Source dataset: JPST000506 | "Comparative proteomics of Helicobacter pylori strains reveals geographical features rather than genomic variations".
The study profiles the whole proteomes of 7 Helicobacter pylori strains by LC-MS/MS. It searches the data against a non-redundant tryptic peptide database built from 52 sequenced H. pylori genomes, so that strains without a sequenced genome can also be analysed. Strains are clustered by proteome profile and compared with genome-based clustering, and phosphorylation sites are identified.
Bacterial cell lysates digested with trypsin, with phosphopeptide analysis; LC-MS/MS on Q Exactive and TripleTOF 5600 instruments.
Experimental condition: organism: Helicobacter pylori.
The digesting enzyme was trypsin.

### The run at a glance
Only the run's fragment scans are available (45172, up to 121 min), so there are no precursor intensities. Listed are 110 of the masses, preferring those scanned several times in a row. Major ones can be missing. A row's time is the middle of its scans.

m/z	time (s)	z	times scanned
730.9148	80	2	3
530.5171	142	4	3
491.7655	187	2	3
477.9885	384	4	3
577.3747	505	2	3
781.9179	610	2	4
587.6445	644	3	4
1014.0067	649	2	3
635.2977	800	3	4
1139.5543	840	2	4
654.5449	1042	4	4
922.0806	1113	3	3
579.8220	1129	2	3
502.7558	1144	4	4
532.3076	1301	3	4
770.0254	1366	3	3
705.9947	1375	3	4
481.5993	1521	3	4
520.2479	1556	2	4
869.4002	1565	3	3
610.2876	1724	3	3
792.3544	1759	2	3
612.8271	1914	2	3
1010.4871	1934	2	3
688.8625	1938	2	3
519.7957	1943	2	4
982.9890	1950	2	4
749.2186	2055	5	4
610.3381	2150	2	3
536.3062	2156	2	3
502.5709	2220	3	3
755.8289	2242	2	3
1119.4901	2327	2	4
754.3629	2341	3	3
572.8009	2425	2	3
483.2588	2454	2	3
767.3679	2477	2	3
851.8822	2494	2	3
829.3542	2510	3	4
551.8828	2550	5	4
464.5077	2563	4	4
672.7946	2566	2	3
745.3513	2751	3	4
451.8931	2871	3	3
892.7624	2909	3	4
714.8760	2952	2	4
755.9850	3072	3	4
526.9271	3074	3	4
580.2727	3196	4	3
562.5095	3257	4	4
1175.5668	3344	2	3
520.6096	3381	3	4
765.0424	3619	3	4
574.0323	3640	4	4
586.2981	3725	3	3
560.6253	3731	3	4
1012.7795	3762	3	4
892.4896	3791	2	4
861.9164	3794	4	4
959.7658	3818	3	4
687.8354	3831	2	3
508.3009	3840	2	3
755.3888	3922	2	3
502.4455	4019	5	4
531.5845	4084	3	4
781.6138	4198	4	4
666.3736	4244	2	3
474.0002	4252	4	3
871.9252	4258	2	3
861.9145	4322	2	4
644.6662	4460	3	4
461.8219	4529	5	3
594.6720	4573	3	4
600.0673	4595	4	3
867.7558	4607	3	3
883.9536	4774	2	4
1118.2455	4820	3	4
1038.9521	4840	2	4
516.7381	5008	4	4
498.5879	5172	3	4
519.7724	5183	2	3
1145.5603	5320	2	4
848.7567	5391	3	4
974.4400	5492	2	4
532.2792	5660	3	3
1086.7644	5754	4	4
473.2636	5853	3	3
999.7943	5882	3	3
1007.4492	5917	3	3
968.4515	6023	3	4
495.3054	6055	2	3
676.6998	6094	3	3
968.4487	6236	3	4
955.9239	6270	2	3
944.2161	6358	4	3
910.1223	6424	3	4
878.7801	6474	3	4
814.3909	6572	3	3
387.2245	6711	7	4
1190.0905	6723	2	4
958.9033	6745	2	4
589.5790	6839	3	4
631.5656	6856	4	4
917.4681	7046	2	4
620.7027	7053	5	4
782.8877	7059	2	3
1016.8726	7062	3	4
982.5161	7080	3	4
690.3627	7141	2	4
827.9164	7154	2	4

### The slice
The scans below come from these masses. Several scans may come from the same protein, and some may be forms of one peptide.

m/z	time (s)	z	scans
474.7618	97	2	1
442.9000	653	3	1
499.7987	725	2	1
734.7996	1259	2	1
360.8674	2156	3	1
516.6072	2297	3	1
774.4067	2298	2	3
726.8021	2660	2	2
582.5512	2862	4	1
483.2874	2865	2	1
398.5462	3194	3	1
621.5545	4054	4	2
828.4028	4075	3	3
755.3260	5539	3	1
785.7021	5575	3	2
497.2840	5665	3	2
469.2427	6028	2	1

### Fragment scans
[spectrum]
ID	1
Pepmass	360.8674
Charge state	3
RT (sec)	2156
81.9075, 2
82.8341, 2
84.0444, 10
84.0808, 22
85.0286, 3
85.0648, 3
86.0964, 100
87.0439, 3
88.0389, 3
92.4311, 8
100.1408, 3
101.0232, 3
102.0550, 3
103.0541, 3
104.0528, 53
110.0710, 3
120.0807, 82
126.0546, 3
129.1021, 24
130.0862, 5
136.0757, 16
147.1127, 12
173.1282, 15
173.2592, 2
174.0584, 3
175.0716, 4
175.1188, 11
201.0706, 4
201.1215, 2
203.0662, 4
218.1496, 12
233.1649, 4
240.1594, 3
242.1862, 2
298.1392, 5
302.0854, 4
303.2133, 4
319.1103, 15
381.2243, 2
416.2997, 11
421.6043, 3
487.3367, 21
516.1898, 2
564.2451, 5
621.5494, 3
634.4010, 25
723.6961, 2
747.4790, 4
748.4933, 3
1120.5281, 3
Top candidate: MDSLFALKR
Conf.: 90%
Annotated peaks:
175.12 → y1
303.21 → y2
416.30 → y3
487.34 → y4
634.40 → y5
747.48 → y6
173.13 → internal SL-CO
175.07 → internal DS-CO
201.12 → internal SL
203.07 → internal DS
242.19 → internal LK
84.08 → Imm-K-NH3
86.10 → Imm-L/I
88.04 → Imm-D
104.05 → Imm-M
120.08 → Imm-F

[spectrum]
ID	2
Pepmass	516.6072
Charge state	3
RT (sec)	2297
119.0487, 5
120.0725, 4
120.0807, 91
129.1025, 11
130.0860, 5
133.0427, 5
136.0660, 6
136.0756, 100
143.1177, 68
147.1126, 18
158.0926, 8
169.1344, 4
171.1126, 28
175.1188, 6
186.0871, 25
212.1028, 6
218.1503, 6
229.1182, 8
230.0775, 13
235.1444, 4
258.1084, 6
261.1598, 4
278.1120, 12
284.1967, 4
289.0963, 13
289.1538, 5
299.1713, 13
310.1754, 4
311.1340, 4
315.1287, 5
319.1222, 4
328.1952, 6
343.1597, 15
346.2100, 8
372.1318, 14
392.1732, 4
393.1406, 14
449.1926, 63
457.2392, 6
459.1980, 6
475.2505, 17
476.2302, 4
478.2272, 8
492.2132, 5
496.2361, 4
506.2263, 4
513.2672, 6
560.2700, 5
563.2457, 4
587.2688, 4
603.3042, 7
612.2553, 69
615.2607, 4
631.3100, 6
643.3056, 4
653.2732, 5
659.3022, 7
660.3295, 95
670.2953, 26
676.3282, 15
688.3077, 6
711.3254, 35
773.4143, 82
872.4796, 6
Top candidate: AVLDNYVIGQEQAK
Conf.: 99%
Annotated peaks:
147.11 → y1
218.15 → y2
346.21 → y3
475.25 → y4
603.30 → y5
660.33 → y6
773.41 → y7
872.48 → y8
171.11 → b2
284.20 → b3
513.27 → b5
676.33 → b6
129.10 → y1-H2O
130.09 → y1-NH3
328.20 → y3-H2O
457.24 → y4-H2O
643.31 → y6-NH3
496.24 → b5-NH3
659.30 → b6-NH3
143.12 → a2
158.09 → internal GQ-CO
186.09 → internal GQ
229.12 → internal LD
230.08 → internal DN
258.11 → internal QE
278.11 → internal NY
299.17 → internal IGQ
315.13 → internal GQE
343.16 → internal LDN
393.14 → internal DNY
506.23 → internal LDNY
136.08 → Imm-Y

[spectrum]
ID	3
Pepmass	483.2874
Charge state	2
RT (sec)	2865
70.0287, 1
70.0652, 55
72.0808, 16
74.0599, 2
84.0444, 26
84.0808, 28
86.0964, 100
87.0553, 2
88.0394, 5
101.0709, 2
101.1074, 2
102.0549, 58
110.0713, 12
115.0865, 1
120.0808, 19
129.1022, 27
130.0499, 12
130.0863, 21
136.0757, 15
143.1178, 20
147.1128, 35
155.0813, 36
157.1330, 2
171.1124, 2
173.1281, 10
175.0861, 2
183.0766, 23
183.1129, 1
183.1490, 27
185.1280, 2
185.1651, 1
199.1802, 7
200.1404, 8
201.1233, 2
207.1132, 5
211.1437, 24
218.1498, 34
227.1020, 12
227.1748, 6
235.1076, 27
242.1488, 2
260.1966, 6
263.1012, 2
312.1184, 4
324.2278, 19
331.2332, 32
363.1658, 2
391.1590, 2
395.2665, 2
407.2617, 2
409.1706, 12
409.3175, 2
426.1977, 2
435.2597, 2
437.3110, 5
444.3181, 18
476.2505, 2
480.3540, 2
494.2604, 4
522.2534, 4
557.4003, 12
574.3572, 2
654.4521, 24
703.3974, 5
Top candidate: (pyro)-QAEPLIIAK
Conf.: 99%
Annotated peaks:
147.11 → y1
218.15 → y2
331.23 → y3
444.32 → y4
557.40 → y5
654.45 → y6
183.08 → b2
312.12 → b3
409.17 → b4
522.25 → b5
129.10 → y1-H2O
130.09 → y1-NH3
200.14 → y2-H2O
201.12 → y2-NH3
391.16 → b4-H2O
84.04 → a1
155.08 → a2
494.26 → a5
157.13 → internal IA-CO
183.15 → internal PL-CO
185.13 → internal IA
199.18 → internal LI-CO
211.14 → internal PL
227.10 → internal EP
227.17 → internal LI
324.23 → internal PLI
437.31 → internal PLII
70.07 → Imm-P
84.08 → Imm-K-NH3
86.10 → Imm-L/I
101.07 → Imm-Q
101.11 → Imm-K
102.05 → Imm-E

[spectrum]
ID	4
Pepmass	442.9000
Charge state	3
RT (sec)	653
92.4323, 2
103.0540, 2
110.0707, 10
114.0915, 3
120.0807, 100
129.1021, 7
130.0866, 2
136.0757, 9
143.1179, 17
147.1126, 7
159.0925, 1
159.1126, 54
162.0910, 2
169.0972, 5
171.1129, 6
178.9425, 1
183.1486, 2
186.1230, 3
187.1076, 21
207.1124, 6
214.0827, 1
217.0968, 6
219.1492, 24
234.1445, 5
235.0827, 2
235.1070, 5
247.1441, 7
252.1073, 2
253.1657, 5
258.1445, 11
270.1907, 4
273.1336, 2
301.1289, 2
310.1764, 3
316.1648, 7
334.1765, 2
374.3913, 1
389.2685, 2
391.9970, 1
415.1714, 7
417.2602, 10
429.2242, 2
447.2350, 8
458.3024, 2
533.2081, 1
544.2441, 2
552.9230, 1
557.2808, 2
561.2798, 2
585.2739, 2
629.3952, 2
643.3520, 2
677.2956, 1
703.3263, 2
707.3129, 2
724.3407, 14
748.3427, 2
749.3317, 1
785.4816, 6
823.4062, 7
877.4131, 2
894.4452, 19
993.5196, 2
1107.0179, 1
Top candidate: VFSVAVYNHYK
Conf.: 99%
Annotated peaks:
147.11 → y1
310.18 → y2
447.24 → y3
561.28 → y4
724.34 → y5
823.41 → y6
894.45 → y7
993.52 → y8
247.14 → b2
334.18 → b3
129.10 → y1-H2O
130.09 → y1-NH3
429.22 → y3-H2O
707.31 → y5-NH3
877.41 → y7-NH3
316.16 → b3-H2O
219.15 → a2
143.12 → internal VA-CO
159.11 → internal SV-CO
169.10 → internal SV-H2O
171.11 → internal VA
187.11 → internal SV
207.11 → internal FS-CO
217.10 → internal FS-H2O
235.11 → internal FS
252.11 → internal NH
258.14 → internal SVA
273.13 → internal HY-CO
301.13 → internal HY
415.17 → internal YNH
110.07 → Imm-H
120.08 → Imm-F
136.08 → Imm-Y

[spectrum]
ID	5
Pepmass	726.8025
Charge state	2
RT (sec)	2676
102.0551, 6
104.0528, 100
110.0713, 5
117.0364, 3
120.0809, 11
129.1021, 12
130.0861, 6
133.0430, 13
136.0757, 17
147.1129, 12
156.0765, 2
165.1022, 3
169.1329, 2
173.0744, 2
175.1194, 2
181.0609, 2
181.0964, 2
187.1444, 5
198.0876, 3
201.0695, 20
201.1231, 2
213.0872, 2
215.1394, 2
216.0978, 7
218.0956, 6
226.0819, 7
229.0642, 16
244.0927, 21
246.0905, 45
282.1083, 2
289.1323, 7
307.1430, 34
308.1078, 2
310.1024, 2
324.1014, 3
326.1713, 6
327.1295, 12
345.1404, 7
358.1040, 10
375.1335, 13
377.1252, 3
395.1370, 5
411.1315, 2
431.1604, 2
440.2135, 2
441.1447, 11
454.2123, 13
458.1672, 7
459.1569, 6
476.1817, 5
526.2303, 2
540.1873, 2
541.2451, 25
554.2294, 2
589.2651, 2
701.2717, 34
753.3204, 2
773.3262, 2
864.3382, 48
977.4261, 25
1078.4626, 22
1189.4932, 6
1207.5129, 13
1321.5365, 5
Top candidate: MNETLYC(cam)SFC(cam)K
Conf.: 99%
Annotated peaks:
147.11 → y1
307.14 → y2
454.21 → y3
541.25 → y4
701.27 → y5
864.34 → y6
977.43 → y7
1078.46 → y8
1207.51 → y9
246.09 → b2
375.13 → b3
476.18 → b4
589.27 → b5
129.10 → y1-H2O
130.09 → y1-NH3
289.13 → y2-H2O
1189.49 → y9-H2O
229.06 → b2-NH3
358.10 → b3-NH3
458.17 → b4-H2O
459.16 → b4-NH3
218.10 → a2
187.14 → internal TL-CO
215.14 → internal TL
216.10 → internal NE-CO
226.08 → internal NE-H2O
244.09 → internal NE
308.11 → internal FC(cam)
324.10 → internal YC(cam)
327.13 → internal NET-H2O
345.14 → internal NET
377.13 → internal C(cam)SF-H2O
395.14 → internal C(cam)SF
411.13 → internal YC(cam)S
102.06 → Imm-E
104.05 → Imm-M
120.08 → Imm-F
133.04 → Imm-C(cam)
136.08 → Imm-Y

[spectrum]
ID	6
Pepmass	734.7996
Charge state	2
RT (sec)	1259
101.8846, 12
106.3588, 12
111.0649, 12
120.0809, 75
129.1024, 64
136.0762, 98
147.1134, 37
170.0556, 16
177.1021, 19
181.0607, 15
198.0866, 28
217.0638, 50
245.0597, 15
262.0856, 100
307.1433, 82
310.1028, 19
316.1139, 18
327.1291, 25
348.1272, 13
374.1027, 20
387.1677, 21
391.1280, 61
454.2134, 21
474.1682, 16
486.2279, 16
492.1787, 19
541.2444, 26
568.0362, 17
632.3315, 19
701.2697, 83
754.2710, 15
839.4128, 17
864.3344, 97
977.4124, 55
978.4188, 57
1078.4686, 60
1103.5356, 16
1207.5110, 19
Against scan 5, this peptide measures about 15.99 Da heavier. Recurring here: scan 5's y2, y3, y4, y5, y6, y7, y8 and y9. Moved by the same mass: scan 5's b2 to 262.09, b3 to 391.13, b4 to 492.18.
Top candidate: M(ox)NETLYC(cam)SFC(cam)K
Conf.: 99%
Annotated peaks:
147.11 → y1
307.14 → y2
454.21 → y3
541.24 → y4
701.27 → y5
864.33 → y6
977.41 → y7
1078.47 → y8
1207.51 → y9
262.09 → b2
391.13 → b3
492.18 → b4
129.10 → y1-H2O
198.09 → b2-CH4SO
245.06 → b2-NH3
327.13 → b3-CH4SO
374.10 → b3-NH3
474.17 → b4-H2O
120.08 → Imm-F
136.08 → Imm-Y
978.42 → y7 M+1

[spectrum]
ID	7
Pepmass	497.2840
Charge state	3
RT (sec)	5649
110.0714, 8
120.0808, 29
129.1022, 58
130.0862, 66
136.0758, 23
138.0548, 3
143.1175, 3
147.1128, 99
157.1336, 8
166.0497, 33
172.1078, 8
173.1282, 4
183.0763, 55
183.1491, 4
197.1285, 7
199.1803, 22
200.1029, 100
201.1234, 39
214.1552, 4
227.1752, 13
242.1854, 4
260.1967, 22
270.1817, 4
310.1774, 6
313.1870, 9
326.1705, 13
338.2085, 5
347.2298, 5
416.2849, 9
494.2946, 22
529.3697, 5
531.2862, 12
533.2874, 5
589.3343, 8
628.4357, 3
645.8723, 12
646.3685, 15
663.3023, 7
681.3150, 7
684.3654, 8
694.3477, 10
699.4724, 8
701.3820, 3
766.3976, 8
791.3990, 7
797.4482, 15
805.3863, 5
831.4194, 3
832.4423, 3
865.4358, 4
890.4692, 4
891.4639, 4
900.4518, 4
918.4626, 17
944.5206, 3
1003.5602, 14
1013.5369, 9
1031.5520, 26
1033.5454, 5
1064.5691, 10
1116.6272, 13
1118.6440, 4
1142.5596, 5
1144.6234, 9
Top candidate: AQILAIRDDFSIK
Conf.: 99%
Annotated peaks:
147.11 → y1
260.20 → y2
347.23 → y3
494.29 → y4
1064.57 → y9
589.33 → y10²⁺
645.87 → y11²⁺
200.10 → b2
313.19 → b3
129.10 → y1-H2O
130.09 → y1-NH3
242.19 → y2-H2O
701.38 → y12-NH3²⁺
183.08 → b2-NH3
172.11 → a2
173.13 → internal SI-CO
199.18 → internal IL-CO
201.12 → internal SI
227.18 → internal IL
120.08 → Imm-F
646.37 → y11²⁺ M+1

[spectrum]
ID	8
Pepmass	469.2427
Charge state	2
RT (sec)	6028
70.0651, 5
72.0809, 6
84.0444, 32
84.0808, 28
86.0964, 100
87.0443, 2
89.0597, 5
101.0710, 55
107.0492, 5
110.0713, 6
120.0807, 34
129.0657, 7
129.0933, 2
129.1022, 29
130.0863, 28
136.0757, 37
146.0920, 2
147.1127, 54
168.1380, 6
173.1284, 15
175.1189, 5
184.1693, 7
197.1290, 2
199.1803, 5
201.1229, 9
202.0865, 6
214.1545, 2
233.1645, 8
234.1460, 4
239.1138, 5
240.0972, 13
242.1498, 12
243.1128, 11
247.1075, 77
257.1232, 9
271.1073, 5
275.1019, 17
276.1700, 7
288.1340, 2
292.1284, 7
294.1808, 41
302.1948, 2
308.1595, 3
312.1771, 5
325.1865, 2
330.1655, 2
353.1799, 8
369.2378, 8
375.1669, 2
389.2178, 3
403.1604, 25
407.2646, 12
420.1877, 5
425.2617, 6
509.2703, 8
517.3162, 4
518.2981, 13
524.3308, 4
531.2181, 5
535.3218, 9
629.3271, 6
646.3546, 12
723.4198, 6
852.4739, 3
Top candidate: (pyro)-QYQQLFK
Conf.: 98%
Annotated peaks:
147.11 → y1
294.18 → y2
407.26 → y3
535.32 → y4
275.10 → b2
403.16 → b3
531.22 → b4
129.10 → y1-H2O
130.09 → y1-NH3
276.17 → y2-H2O
517.32 → y4-H2O
518.30 → y4-NH3
646.35 → y5-NH3
84.04 → a1
247.11 → a2
375.17 → a3
257.12 → internal QQ
292.13 → internal YQ
389.22 → internal QLF
420.19 → internal YQQ
84.08 → Imm-K-NH3
86.10 → Imm-L/I
101.07 → Imm-Q
120.08 → Imm-F
136.08 → Imm-Y
Probable co-eluting peptide: GALISLEAQVLHR (3+, m/z 469.61): b2 129.07, y1 175.12, b3 242.15, y2 312.18, y3 425.26, y4 524.33, y6 723.42

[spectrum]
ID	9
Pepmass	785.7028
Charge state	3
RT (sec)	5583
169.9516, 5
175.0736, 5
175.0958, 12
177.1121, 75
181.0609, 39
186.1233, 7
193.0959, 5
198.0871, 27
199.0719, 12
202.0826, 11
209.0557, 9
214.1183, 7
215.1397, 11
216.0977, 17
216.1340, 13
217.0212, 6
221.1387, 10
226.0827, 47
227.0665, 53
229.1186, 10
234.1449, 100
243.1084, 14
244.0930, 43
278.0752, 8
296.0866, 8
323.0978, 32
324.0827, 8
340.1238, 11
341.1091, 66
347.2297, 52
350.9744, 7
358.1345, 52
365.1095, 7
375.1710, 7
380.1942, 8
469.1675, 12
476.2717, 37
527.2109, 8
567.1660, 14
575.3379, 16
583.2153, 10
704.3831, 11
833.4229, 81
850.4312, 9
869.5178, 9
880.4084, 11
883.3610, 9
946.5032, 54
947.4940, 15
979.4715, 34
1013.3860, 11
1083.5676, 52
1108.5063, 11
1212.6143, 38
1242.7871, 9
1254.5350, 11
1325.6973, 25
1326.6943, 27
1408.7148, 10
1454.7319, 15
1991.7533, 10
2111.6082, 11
Top candidate: QDNQDSNVELEHLEEVELSK
Conf.: 99%
Annotated peaks:
234.14 → y2
347.23 → y3
476.27 → y4
575.34 → y5
704.38 → y6
833.42 → y7
946.50 → y8
1083.57 → y9
1212.61 → y10
1325.70 → y11
1454.73 → y12
244.09 → b2
358.13 → b3
216.13 → y2-H2O
226.08 → b2-H2O
227.07 → b2-NH3
340.12 → b3-H2O
341.11 → b3-NH3
469.17 → b4-NH3
583.22 → b5-H2O
883.36 → b8-H2O
1013.39 → b9-NH3
1254.54 → b11-H2O
216.10 → a2
186.12 → internal NV-CO
202.08 → internal SN
214.12 → internal NV
229.12 → internal VE
243.11 → internal NQ
380.19 → internal LEH
1326.69 → y11 M+1

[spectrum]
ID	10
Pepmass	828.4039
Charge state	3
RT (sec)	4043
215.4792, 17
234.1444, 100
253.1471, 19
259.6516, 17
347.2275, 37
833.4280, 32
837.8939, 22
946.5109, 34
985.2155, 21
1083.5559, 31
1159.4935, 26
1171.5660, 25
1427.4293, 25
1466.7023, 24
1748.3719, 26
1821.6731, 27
Compared with scan 9, the neutral mass is about 128.10 Da heavier. The peaks in common include that scan's y2, y3, y7, y8 and y9.
Top candidate: KQDNQDSNVELEHLEEVELSK
Conf.: 90%
Annotated peaks:
234.14 → y2
347.23 → y3
833.43 → y7
946.51 → y8
1083.56 → y9

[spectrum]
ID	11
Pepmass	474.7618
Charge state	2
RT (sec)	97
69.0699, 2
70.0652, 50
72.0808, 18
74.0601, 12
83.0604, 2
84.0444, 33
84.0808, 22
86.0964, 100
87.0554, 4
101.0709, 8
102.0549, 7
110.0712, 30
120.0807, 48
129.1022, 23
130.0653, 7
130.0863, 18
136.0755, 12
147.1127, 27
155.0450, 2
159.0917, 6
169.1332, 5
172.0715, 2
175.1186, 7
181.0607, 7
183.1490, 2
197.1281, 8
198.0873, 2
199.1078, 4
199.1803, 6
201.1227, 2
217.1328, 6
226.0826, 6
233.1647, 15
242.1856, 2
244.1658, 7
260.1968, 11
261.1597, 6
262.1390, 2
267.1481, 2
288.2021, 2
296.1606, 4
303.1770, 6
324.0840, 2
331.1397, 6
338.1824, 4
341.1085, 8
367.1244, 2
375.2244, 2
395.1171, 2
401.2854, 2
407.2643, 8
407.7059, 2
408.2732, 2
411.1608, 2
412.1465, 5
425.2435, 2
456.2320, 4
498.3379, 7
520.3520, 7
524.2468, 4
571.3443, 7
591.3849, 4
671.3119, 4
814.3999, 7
Top candidate: QNDALFLK
Conf.: 99%
Annotated peaks:
147.11 → y1
260.20 → y2
407.26 → y3
520.35 → y4
591.38 → y5
129.10 → y1-H2O
130.09 → y1-NH3
242.19 → y2-H2O
226.08 → b2-NH3
341.11 → b3-NH3
411.16 → b4-H2O
412.15 → b4-NH3
524.25 → b5-H2O
671.31 → b6-H2O
101.07 → a1
233.16 → internal LF-CO
261.16 → internal LF
84.04 → Imm-Q-NH3
84.08 → Imm-K-NH3
86.10 → Imm-L/I
87.06 → Imm-N
120.08 → Imm-F

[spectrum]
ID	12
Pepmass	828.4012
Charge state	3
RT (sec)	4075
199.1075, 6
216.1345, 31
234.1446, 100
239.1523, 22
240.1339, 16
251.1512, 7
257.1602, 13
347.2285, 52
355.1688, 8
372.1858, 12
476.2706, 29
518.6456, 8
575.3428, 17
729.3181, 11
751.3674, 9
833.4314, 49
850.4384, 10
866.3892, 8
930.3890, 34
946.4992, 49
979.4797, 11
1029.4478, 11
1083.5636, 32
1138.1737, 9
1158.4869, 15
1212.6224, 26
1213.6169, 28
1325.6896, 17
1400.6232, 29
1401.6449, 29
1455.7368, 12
The same precursor as scan 10. Recurring here: that scan's y2, y3, y7, y8 and y9.
Top candidate: KQDNQDSNVELEHLEEVELSK
Conf.: 99%
Annotated peaks:
234.14 → y2
347.23 → y3
476.27 → y4
575.34 → y5
833.43 → y7
946.50 → y8
1083.56 → y9
1212.62 → y10
1325.69 → y11
257.16 → b2
372.19 → b3
729.32 → b6
930.39 → b8
1029.45 → b9
1158.49 → b10
1400.62 → b12
216.13 → y2-H2O
239.15 → b2-H2O
240.13 → b2-NH3
251.15 → internal HL
1213.62 → y10 M+1

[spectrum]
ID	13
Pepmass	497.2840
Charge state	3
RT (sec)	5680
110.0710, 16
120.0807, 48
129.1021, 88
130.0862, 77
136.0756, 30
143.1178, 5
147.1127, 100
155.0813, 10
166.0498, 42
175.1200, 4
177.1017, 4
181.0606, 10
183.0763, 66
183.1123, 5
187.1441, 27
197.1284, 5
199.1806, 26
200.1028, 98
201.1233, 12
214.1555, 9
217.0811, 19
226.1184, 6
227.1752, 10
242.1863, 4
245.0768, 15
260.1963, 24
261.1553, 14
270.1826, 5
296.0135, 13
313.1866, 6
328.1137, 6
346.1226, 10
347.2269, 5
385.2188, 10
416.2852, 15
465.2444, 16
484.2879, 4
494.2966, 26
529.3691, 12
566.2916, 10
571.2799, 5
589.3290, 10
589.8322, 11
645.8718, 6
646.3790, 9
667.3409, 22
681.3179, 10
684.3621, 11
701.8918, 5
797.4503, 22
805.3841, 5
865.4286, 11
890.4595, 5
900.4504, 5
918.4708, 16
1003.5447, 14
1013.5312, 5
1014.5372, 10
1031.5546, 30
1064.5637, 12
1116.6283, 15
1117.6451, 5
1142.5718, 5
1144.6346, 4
The same precursor as scan 7. The peaks in common include that scan's b3, y1, y2, y3, y4, y9, y10²⁺ and y11²⁺.
Top candidate: AQILAIRDDFSIK
Conf.: 99%
Annotated peaks:
147.11 → y1
260.20 → y2
347.23 → y3
494.30 → y4
1064.56 → y9
589.33 → y10²⁺
645.87 → y11²⁺
200.10 → b2
313.19 → b3
129.10 → y1-H2O
130.09 → y1-NH3
242.19 → y2-H2O
183.08 → b2-NH3
183.11 → internal SI-H2O
199.18 → internal IL-CO
201.12 → internal SI
227.18 → internal IL
385.22 → internal IRD
120.08 → Imm-F
589.83 → y10²⁺ M+1
646.38 → y11²⁺ M+1

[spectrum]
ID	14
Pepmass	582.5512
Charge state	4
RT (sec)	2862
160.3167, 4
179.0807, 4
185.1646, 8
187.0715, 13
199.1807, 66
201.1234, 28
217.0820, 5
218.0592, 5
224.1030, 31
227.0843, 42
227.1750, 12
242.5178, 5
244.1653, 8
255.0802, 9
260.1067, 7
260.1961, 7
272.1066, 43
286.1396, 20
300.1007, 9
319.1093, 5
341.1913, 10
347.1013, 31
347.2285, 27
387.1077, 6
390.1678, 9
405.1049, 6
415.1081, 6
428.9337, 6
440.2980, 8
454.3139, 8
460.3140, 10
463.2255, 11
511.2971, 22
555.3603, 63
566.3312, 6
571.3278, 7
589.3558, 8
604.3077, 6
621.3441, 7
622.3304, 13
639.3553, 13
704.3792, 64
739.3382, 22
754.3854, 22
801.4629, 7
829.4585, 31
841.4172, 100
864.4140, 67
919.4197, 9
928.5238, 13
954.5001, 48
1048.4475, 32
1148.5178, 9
Top candidate: LLGRPYEVC(cam)GEVISDQGLGHK
Conf.: 99%
Annotated peaks:
341.19 → y3
511.30 → y5
639.36 → y6
754.39 → y7
841.42 → y8
954.50 → y9
227.18 → b2
440.30 → b4
829.46 → b7
928.52 → b8
622.33 → y6-NH3
199.18 → a2
801.46 → a7
286.14 → internal GEV
347.10 → internal C(cam)GE
390.17 → internal PYE

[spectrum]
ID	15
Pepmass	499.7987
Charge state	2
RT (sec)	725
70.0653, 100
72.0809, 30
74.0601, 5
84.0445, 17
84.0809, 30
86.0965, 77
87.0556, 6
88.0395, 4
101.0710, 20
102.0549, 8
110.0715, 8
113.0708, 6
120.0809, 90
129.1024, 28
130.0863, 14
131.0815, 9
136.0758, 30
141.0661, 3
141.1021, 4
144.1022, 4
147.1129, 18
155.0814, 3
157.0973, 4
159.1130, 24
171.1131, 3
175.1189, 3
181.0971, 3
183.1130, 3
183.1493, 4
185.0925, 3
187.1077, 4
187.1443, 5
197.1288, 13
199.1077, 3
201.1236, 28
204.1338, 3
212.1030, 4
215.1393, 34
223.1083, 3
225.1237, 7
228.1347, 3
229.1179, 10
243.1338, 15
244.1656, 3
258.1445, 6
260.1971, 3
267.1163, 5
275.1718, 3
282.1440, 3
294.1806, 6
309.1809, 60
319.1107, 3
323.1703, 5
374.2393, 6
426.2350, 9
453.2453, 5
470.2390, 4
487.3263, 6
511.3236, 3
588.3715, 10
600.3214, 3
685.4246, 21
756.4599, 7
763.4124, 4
Top candidate: ELAPTLNIK
Conf.: 99%
Annotated peaks:
147.11 → y1
260.20 → y2
374.24 → y3
487.33 → y4
244.17 → y4²⁺
588.37 → y5
685.42 → y6
756.46 → y7
243.13 → b2
129.10 → y1-H2O
130.09 → y1-NH3
225.12 → b2-H2O
102.05 → a1
215.14 → a2
426.24 → internal PTLN
70.07 → Imm-P
74.06 → Imm-T
84.04 → Imm-E-H2O
84.08 → Imm-K-NH3
86.10 → Imm-L/I
87.06 → Imm-N

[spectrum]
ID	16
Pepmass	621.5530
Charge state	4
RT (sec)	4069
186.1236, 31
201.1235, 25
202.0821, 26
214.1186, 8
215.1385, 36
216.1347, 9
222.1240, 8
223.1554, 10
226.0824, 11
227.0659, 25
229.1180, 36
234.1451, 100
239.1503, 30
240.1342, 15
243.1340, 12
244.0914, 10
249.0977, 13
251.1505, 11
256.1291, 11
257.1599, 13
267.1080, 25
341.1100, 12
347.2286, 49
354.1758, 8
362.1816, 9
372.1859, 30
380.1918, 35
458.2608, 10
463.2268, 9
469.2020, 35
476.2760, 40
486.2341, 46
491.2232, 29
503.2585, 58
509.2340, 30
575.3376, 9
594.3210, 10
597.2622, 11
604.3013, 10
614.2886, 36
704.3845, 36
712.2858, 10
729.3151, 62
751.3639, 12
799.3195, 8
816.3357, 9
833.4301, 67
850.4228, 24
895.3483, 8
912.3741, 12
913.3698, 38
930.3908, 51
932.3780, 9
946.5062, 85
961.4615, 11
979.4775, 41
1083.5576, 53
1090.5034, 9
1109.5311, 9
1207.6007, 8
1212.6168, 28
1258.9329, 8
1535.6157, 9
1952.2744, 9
The same neutral mass as scan 12, in a different charge state and at about the same time. Shared peaks include that scan's y2, y3, y4, y5, y7, y8, y9 and y10.
Top candidate: KQDNQDSNVELEHLEEVELSK
Conf.: 99%
Annotated peaks:
234.15 → y2
347.23 → y3
476.28 → y4
575.34 → y5
704.38 → y6
833.43 → y7
946.51 → y8
1083.56 → y9
1212.62 → y10
257.16 → b2
372.19 → b3
486.23 → b4
614.29 → b5
729.32 → b6
816.34 → b7
930.39 → b8
216.13 → y2-H2O
458.26 → y4-H2O
239.15 → b2-H2O
240.13 → b2-NH3
354.18 → b3-H2O
469.20 → b4-NH3
597.26 → b5-NH3
712.29 → b6-NH3
799.32 → b7-NH3
912.37 → b8-H2O
913.37 → b8-NH3
186.12 → internal NV-CO
201.12 → internal LS
202.08 → internal SN
214.12 → internal NV
215.14 → internal EL-CO
223.16 → internal HL-CO
229.12 → internal VE
243.13 → internal EL
244.09 → internal QD
249.10 → internal EH-H2O
251.15 → internal HL
267.11 → internal EH
362.18 → internal LEH-H2O
380.19 → internal LEH
509.23 → internal ELEH

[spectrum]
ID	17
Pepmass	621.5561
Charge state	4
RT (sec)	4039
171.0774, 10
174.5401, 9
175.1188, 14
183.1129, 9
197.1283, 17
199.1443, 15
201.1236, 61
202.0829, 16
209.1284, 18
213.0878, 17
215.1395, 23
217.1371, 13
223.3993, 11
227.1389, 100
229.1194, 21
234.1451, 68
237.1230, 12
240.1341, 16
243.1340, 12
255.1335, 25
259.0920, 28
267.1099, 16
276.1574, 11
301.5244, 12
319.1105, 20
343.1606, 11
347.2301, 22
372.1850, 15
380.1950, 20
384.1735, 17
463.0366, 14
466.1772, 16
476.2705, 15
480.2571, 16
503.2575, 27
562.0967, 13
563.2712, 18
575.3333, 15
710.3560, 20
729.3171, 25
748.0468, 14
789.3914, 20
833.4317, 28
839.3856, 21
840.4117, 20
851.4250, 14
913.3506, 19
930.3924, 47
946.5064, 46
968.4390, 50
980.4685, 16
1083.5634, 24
Same neutral mass as scan 10, at another charge and at about the same time. Shared peaks include that scan's y2, y3, y7, y8 and y9.
Top candidate: KQDNQDSNVELEHLEEVELSK
Conf.: 99%
Annotated peaks:
234.15 → y2
347.23 → y3
476.27 → y4
575.33 → y5
833.43 → y7
946.51 → y8
1083.56 → y9
372.19 → b3
729.32 → b6
930.39 → b8
240.13 → b2-NH3
913.35 → b8-NH3
343.16 → internal NVE
380.20 → internal LEH

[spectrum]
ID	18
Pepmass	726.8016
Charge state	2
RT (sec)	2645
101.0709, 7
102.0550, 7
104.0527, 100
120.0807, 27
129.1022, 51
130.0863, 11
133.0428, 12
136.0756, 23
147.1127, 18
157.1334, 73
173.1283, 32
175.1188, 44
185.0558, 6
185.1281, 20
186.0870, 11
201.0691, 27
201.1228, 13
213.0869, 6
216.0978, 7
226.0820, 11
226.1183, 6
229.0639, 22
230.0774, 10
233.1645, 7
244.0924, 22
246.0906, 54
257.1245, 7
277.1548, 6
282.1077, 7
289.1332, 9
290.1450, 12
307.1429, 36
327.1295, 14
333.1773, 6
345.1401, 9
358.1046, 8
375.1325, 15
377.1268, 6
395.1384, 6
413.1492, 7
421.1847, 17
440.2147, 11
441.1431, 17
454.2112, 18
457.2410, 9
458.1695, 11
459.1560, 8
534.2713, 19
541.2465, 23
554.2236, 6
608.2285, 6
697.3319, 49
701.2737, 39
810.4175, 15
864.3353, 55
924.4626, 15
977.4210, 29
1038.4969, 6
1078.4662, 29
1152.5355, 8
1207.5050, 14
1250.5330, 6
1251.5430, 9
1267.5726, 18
Same precursor as scan 5. The peaks in common include scan 5's y2, y3, y4, y5, y6, y7, y8 and y9.
Top candidate: MNETLYC(cam)SFC(cam)K
Conf.: 99%
Annotated peaks:
147.11 → y1
307.14 → y2
454.21 → y3
541.25 → y4
701.27 → y5
864.34 → y6
977.42 → y7
1078.47 → y8
1207.51 → y9
246.09 → b2
375.13 → b3
129.10 → y1-H2O
130.09 → y1-NH3
289.13 → y2-H2O
229.06 → b2-NH3
358.10 → b3-NH3
458.17 → b4-H2O
459.16 → b4-NH3
216.10 → internal NE-CO
226.08 → internal NE-H2O
244.09 → internal NE
277.15 → internal LY
327.13 → internal NET-H2O
345.14 → internal NET
377.13 → internal C(cam)SF-H2O
395.14 → internal C(cam)SF
102.06 → Imm-E
104.05 → Imm-M
120.08 → Imm-F
133.04 → Imm-C(cam)
136.08 → Imm-Y
Probable co-eluting peptide: AIDNNNIYLMDR (2+, m/z 726.35): y1 175.12, b2 185.13, y2 290.15, y3 421.18, y4 534.27, y5 697.33, y6 810.42, y7 924.46, y8 1038.50, y10 1267.57

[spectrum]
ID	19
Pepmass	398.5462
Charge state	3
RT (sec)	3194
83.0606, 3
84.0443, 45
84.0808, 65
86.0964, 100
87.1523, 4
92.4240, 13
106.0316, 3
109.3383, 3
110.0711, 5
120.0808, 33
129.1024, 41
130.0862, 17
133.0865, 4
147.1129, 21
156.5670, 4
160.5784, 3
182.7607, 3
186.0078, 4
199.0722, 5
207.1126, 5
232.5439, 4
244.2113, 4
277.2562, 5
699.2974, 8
Top candidate: no reliable match

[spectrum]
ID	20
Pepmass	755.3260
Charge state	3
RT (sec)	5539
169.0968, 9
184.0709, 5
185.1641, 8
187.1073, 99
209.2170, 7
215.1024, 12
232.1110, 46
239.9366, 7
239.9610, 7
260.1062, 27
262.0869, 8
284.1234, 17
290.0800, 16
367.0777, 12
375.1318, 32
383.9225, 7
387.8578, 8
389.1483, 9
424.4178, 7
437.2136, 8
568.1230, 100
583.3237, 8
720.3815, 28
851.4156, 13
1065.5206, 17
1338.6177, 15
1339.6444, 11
Top candidate: DVC(cam)VC(cam)EYC(cam)IDVMHGELHK
Conf.: 90%
Annotated peaks:
583.32 → y5
720.38 → y6
851.42 → y7
1065.52 → y9
1338.62 → y11
215.10 → b2
375.13 → b3
187.11 → a2
232.11 → internal VC(cam)-CO
260.11 → internal VC(cam)
262.09 → internal C(cam)E-CO
290.08 → internal C(cam)E
389.15 → internal VC(cam)E
437.21 → internal HGEL

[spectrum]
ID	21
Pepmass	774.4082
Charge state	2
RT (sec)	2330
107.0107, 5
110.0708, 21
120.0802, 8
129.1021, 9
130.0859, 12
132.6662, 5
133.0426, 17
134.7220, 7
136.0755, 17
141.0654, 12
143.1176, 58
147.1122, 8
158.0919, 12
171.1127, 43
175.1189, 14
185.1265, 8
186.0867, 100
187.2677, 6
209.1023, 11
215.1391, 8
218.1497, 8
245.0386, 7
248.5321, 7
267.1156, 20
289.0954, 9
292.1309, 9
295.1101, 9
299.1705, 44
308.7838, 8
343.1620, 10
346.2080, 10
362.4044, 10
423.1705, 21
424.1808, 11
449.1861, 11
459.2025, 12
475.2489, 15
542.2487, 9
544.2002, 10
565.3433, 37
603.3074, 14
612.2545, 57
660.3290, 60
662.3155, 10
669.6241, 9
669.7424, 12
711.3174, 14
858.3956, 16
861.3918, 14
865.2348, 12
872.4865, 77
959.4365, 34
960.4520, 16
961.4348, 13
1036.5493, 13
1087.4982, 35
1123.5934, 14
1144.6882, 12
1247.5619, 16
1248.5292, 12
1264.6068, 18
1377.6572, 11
Same neutral mass as scan 2, in a different charge state. Shared peaks include scan 2's b2, y1, y2, y3, y4, y5, y6 and y8.
Top candidate: AVLDNYVIGQEQAK
Conf.: 99%
Annotated peaks:
147.11 → y1
218.15 → y2
346.21 → y3
475.25 → y4
603.31 → y5
660.33 → y6
872.49 → y8
1264.61 → y11
171.11 → b2
129.10 → y1-H2O
130.09 → y1-NH3
143.12 → a2
299.17 → internal IGQ
343.16 → internal LDN
136.08 → Imm-Y

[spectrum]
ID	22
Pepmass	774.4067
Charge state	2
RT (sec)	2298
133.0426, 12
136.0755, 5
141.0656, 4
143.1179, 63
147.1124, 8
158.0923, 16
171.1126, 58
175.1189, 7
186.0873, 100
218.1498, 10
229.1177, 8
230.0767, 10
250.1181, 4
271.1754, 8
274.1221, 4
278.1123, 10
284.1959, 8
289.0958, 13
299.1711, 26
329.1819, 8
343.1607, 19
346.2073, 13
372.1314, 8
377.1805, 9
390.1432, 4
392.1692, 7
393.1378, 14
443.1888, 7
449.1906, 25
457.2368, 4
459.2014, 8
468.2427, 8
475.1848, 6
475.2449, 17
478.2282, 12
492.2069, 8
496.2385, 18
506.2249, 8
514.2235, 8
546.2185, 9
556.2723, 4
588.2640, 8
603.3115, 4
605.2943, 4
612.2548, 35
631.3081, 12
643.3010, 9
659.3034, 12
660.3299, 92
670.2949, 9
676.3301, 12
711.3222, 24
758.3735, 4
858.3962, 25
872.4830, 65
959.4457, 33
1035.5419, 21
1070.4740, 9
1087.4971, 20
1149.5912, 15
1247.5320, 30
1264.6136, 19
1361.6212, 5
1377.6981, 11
The same neutral mass as scan 2, in a different charge state and at about the same time. The peaks in common include scan 2's b6, y1, y2, y3, y4, y5, y6 and y8.
Top candidate: AVLDNYVIGQEQAK
Conf.: 99%
Annotated peaks:
147.11 → y1
218.15 → y2
346.21 → y3
475.24 → y4
603.31 → y5
660.33 → y6
872.48 → y8
1035.54 → y9
1149.59 → y10
1264.61 → y11
1377.70 → y12
171.11 → b2
284.20 → b3
676.33 → b6
329.18 → y3-NH3
457.24 → y4-H2O
643.30 → y6-NH3
496.24 → b5-NH3
659.30 → b6-NH3
758.37 → b7-NH3
143.12 → a2
158.09 → internal GQ-CO
186.09 → internal GQ
229.12 → internal LD
230.08 → internal DN
250.12 → internal NY-CO
278.11 → internal NY
299.17 → internal IGQ
343.16 → internal LDN
377.18 → internal NYV
393.14 → internal DNY
443.19 → internal GQEQ
492.21 → internal DNYV
506.22 → internal LDNY
136.08 → Imm-Y

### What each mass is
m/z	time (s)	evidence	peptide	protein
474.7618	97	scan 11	QNDALFLK	Riboflavin biosynthesis protein (A0A518YG20)
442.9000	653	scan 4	VFSVAVYNHYK	clpX
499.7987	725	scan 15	ELAPTLNIK	Riboflavin biosynthesis protein (A0A518YG20)
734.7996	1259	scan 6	M(ox)NETLYC(cam)SFC(cam)K	clpX
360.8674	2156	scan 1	MDSLFALKR	a variant or close relative of clpX
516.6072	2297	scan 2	AVLDNYVIGQEQAK	clpX
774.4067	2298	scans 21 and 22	AVLDNYVIGQEQAK	clpX
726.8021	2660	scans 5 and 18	MNETLYC(cam)SFC(cam)K	clpX
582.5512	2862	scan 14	LLGRPYEVC(cam)GEVISDQGLGHK	Riboflavin biosynthesis protein (A0A518YG20)
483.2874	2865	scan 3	(pyro)-QAEPLIIAK	clpX
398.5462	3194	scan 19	unknown	-
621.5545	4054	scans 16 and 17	KQDNQDSNVELEHLEEVELSK	clpX
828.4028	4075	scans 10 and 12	KQDNQDSNVELEHLEEVELSK	clpX
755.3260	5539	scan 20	DVC(cam)VC(cam)EYC(cam)IDVMHGELHK	clpX
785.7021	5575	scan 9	QDNQDSNVELEHLEEVELSK	clpX
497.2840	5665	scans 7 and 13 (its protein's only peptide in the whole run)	AQILAIRDDFSIK	thiD (rests on one peptide)
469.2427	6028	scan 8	(pyro)-QYQQLFK	clpX

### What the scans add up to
- Scans 1, 2, 3, 4, 5, 6, 8, 9, 10, 12, 16, 17, 18, 20, 21 and 22: 9 peptides of ATP-dependent Clp protease ATP-binding subunit ClpX (clpX, O25926) or of its close relatives.
- Scans 11, 14 and 15: 3 peptides of Riboflavin biosynthesis protein (CV728_05555, A0A518YG20). These scans cover residues 111-118 and 157-186 of its 280 residues.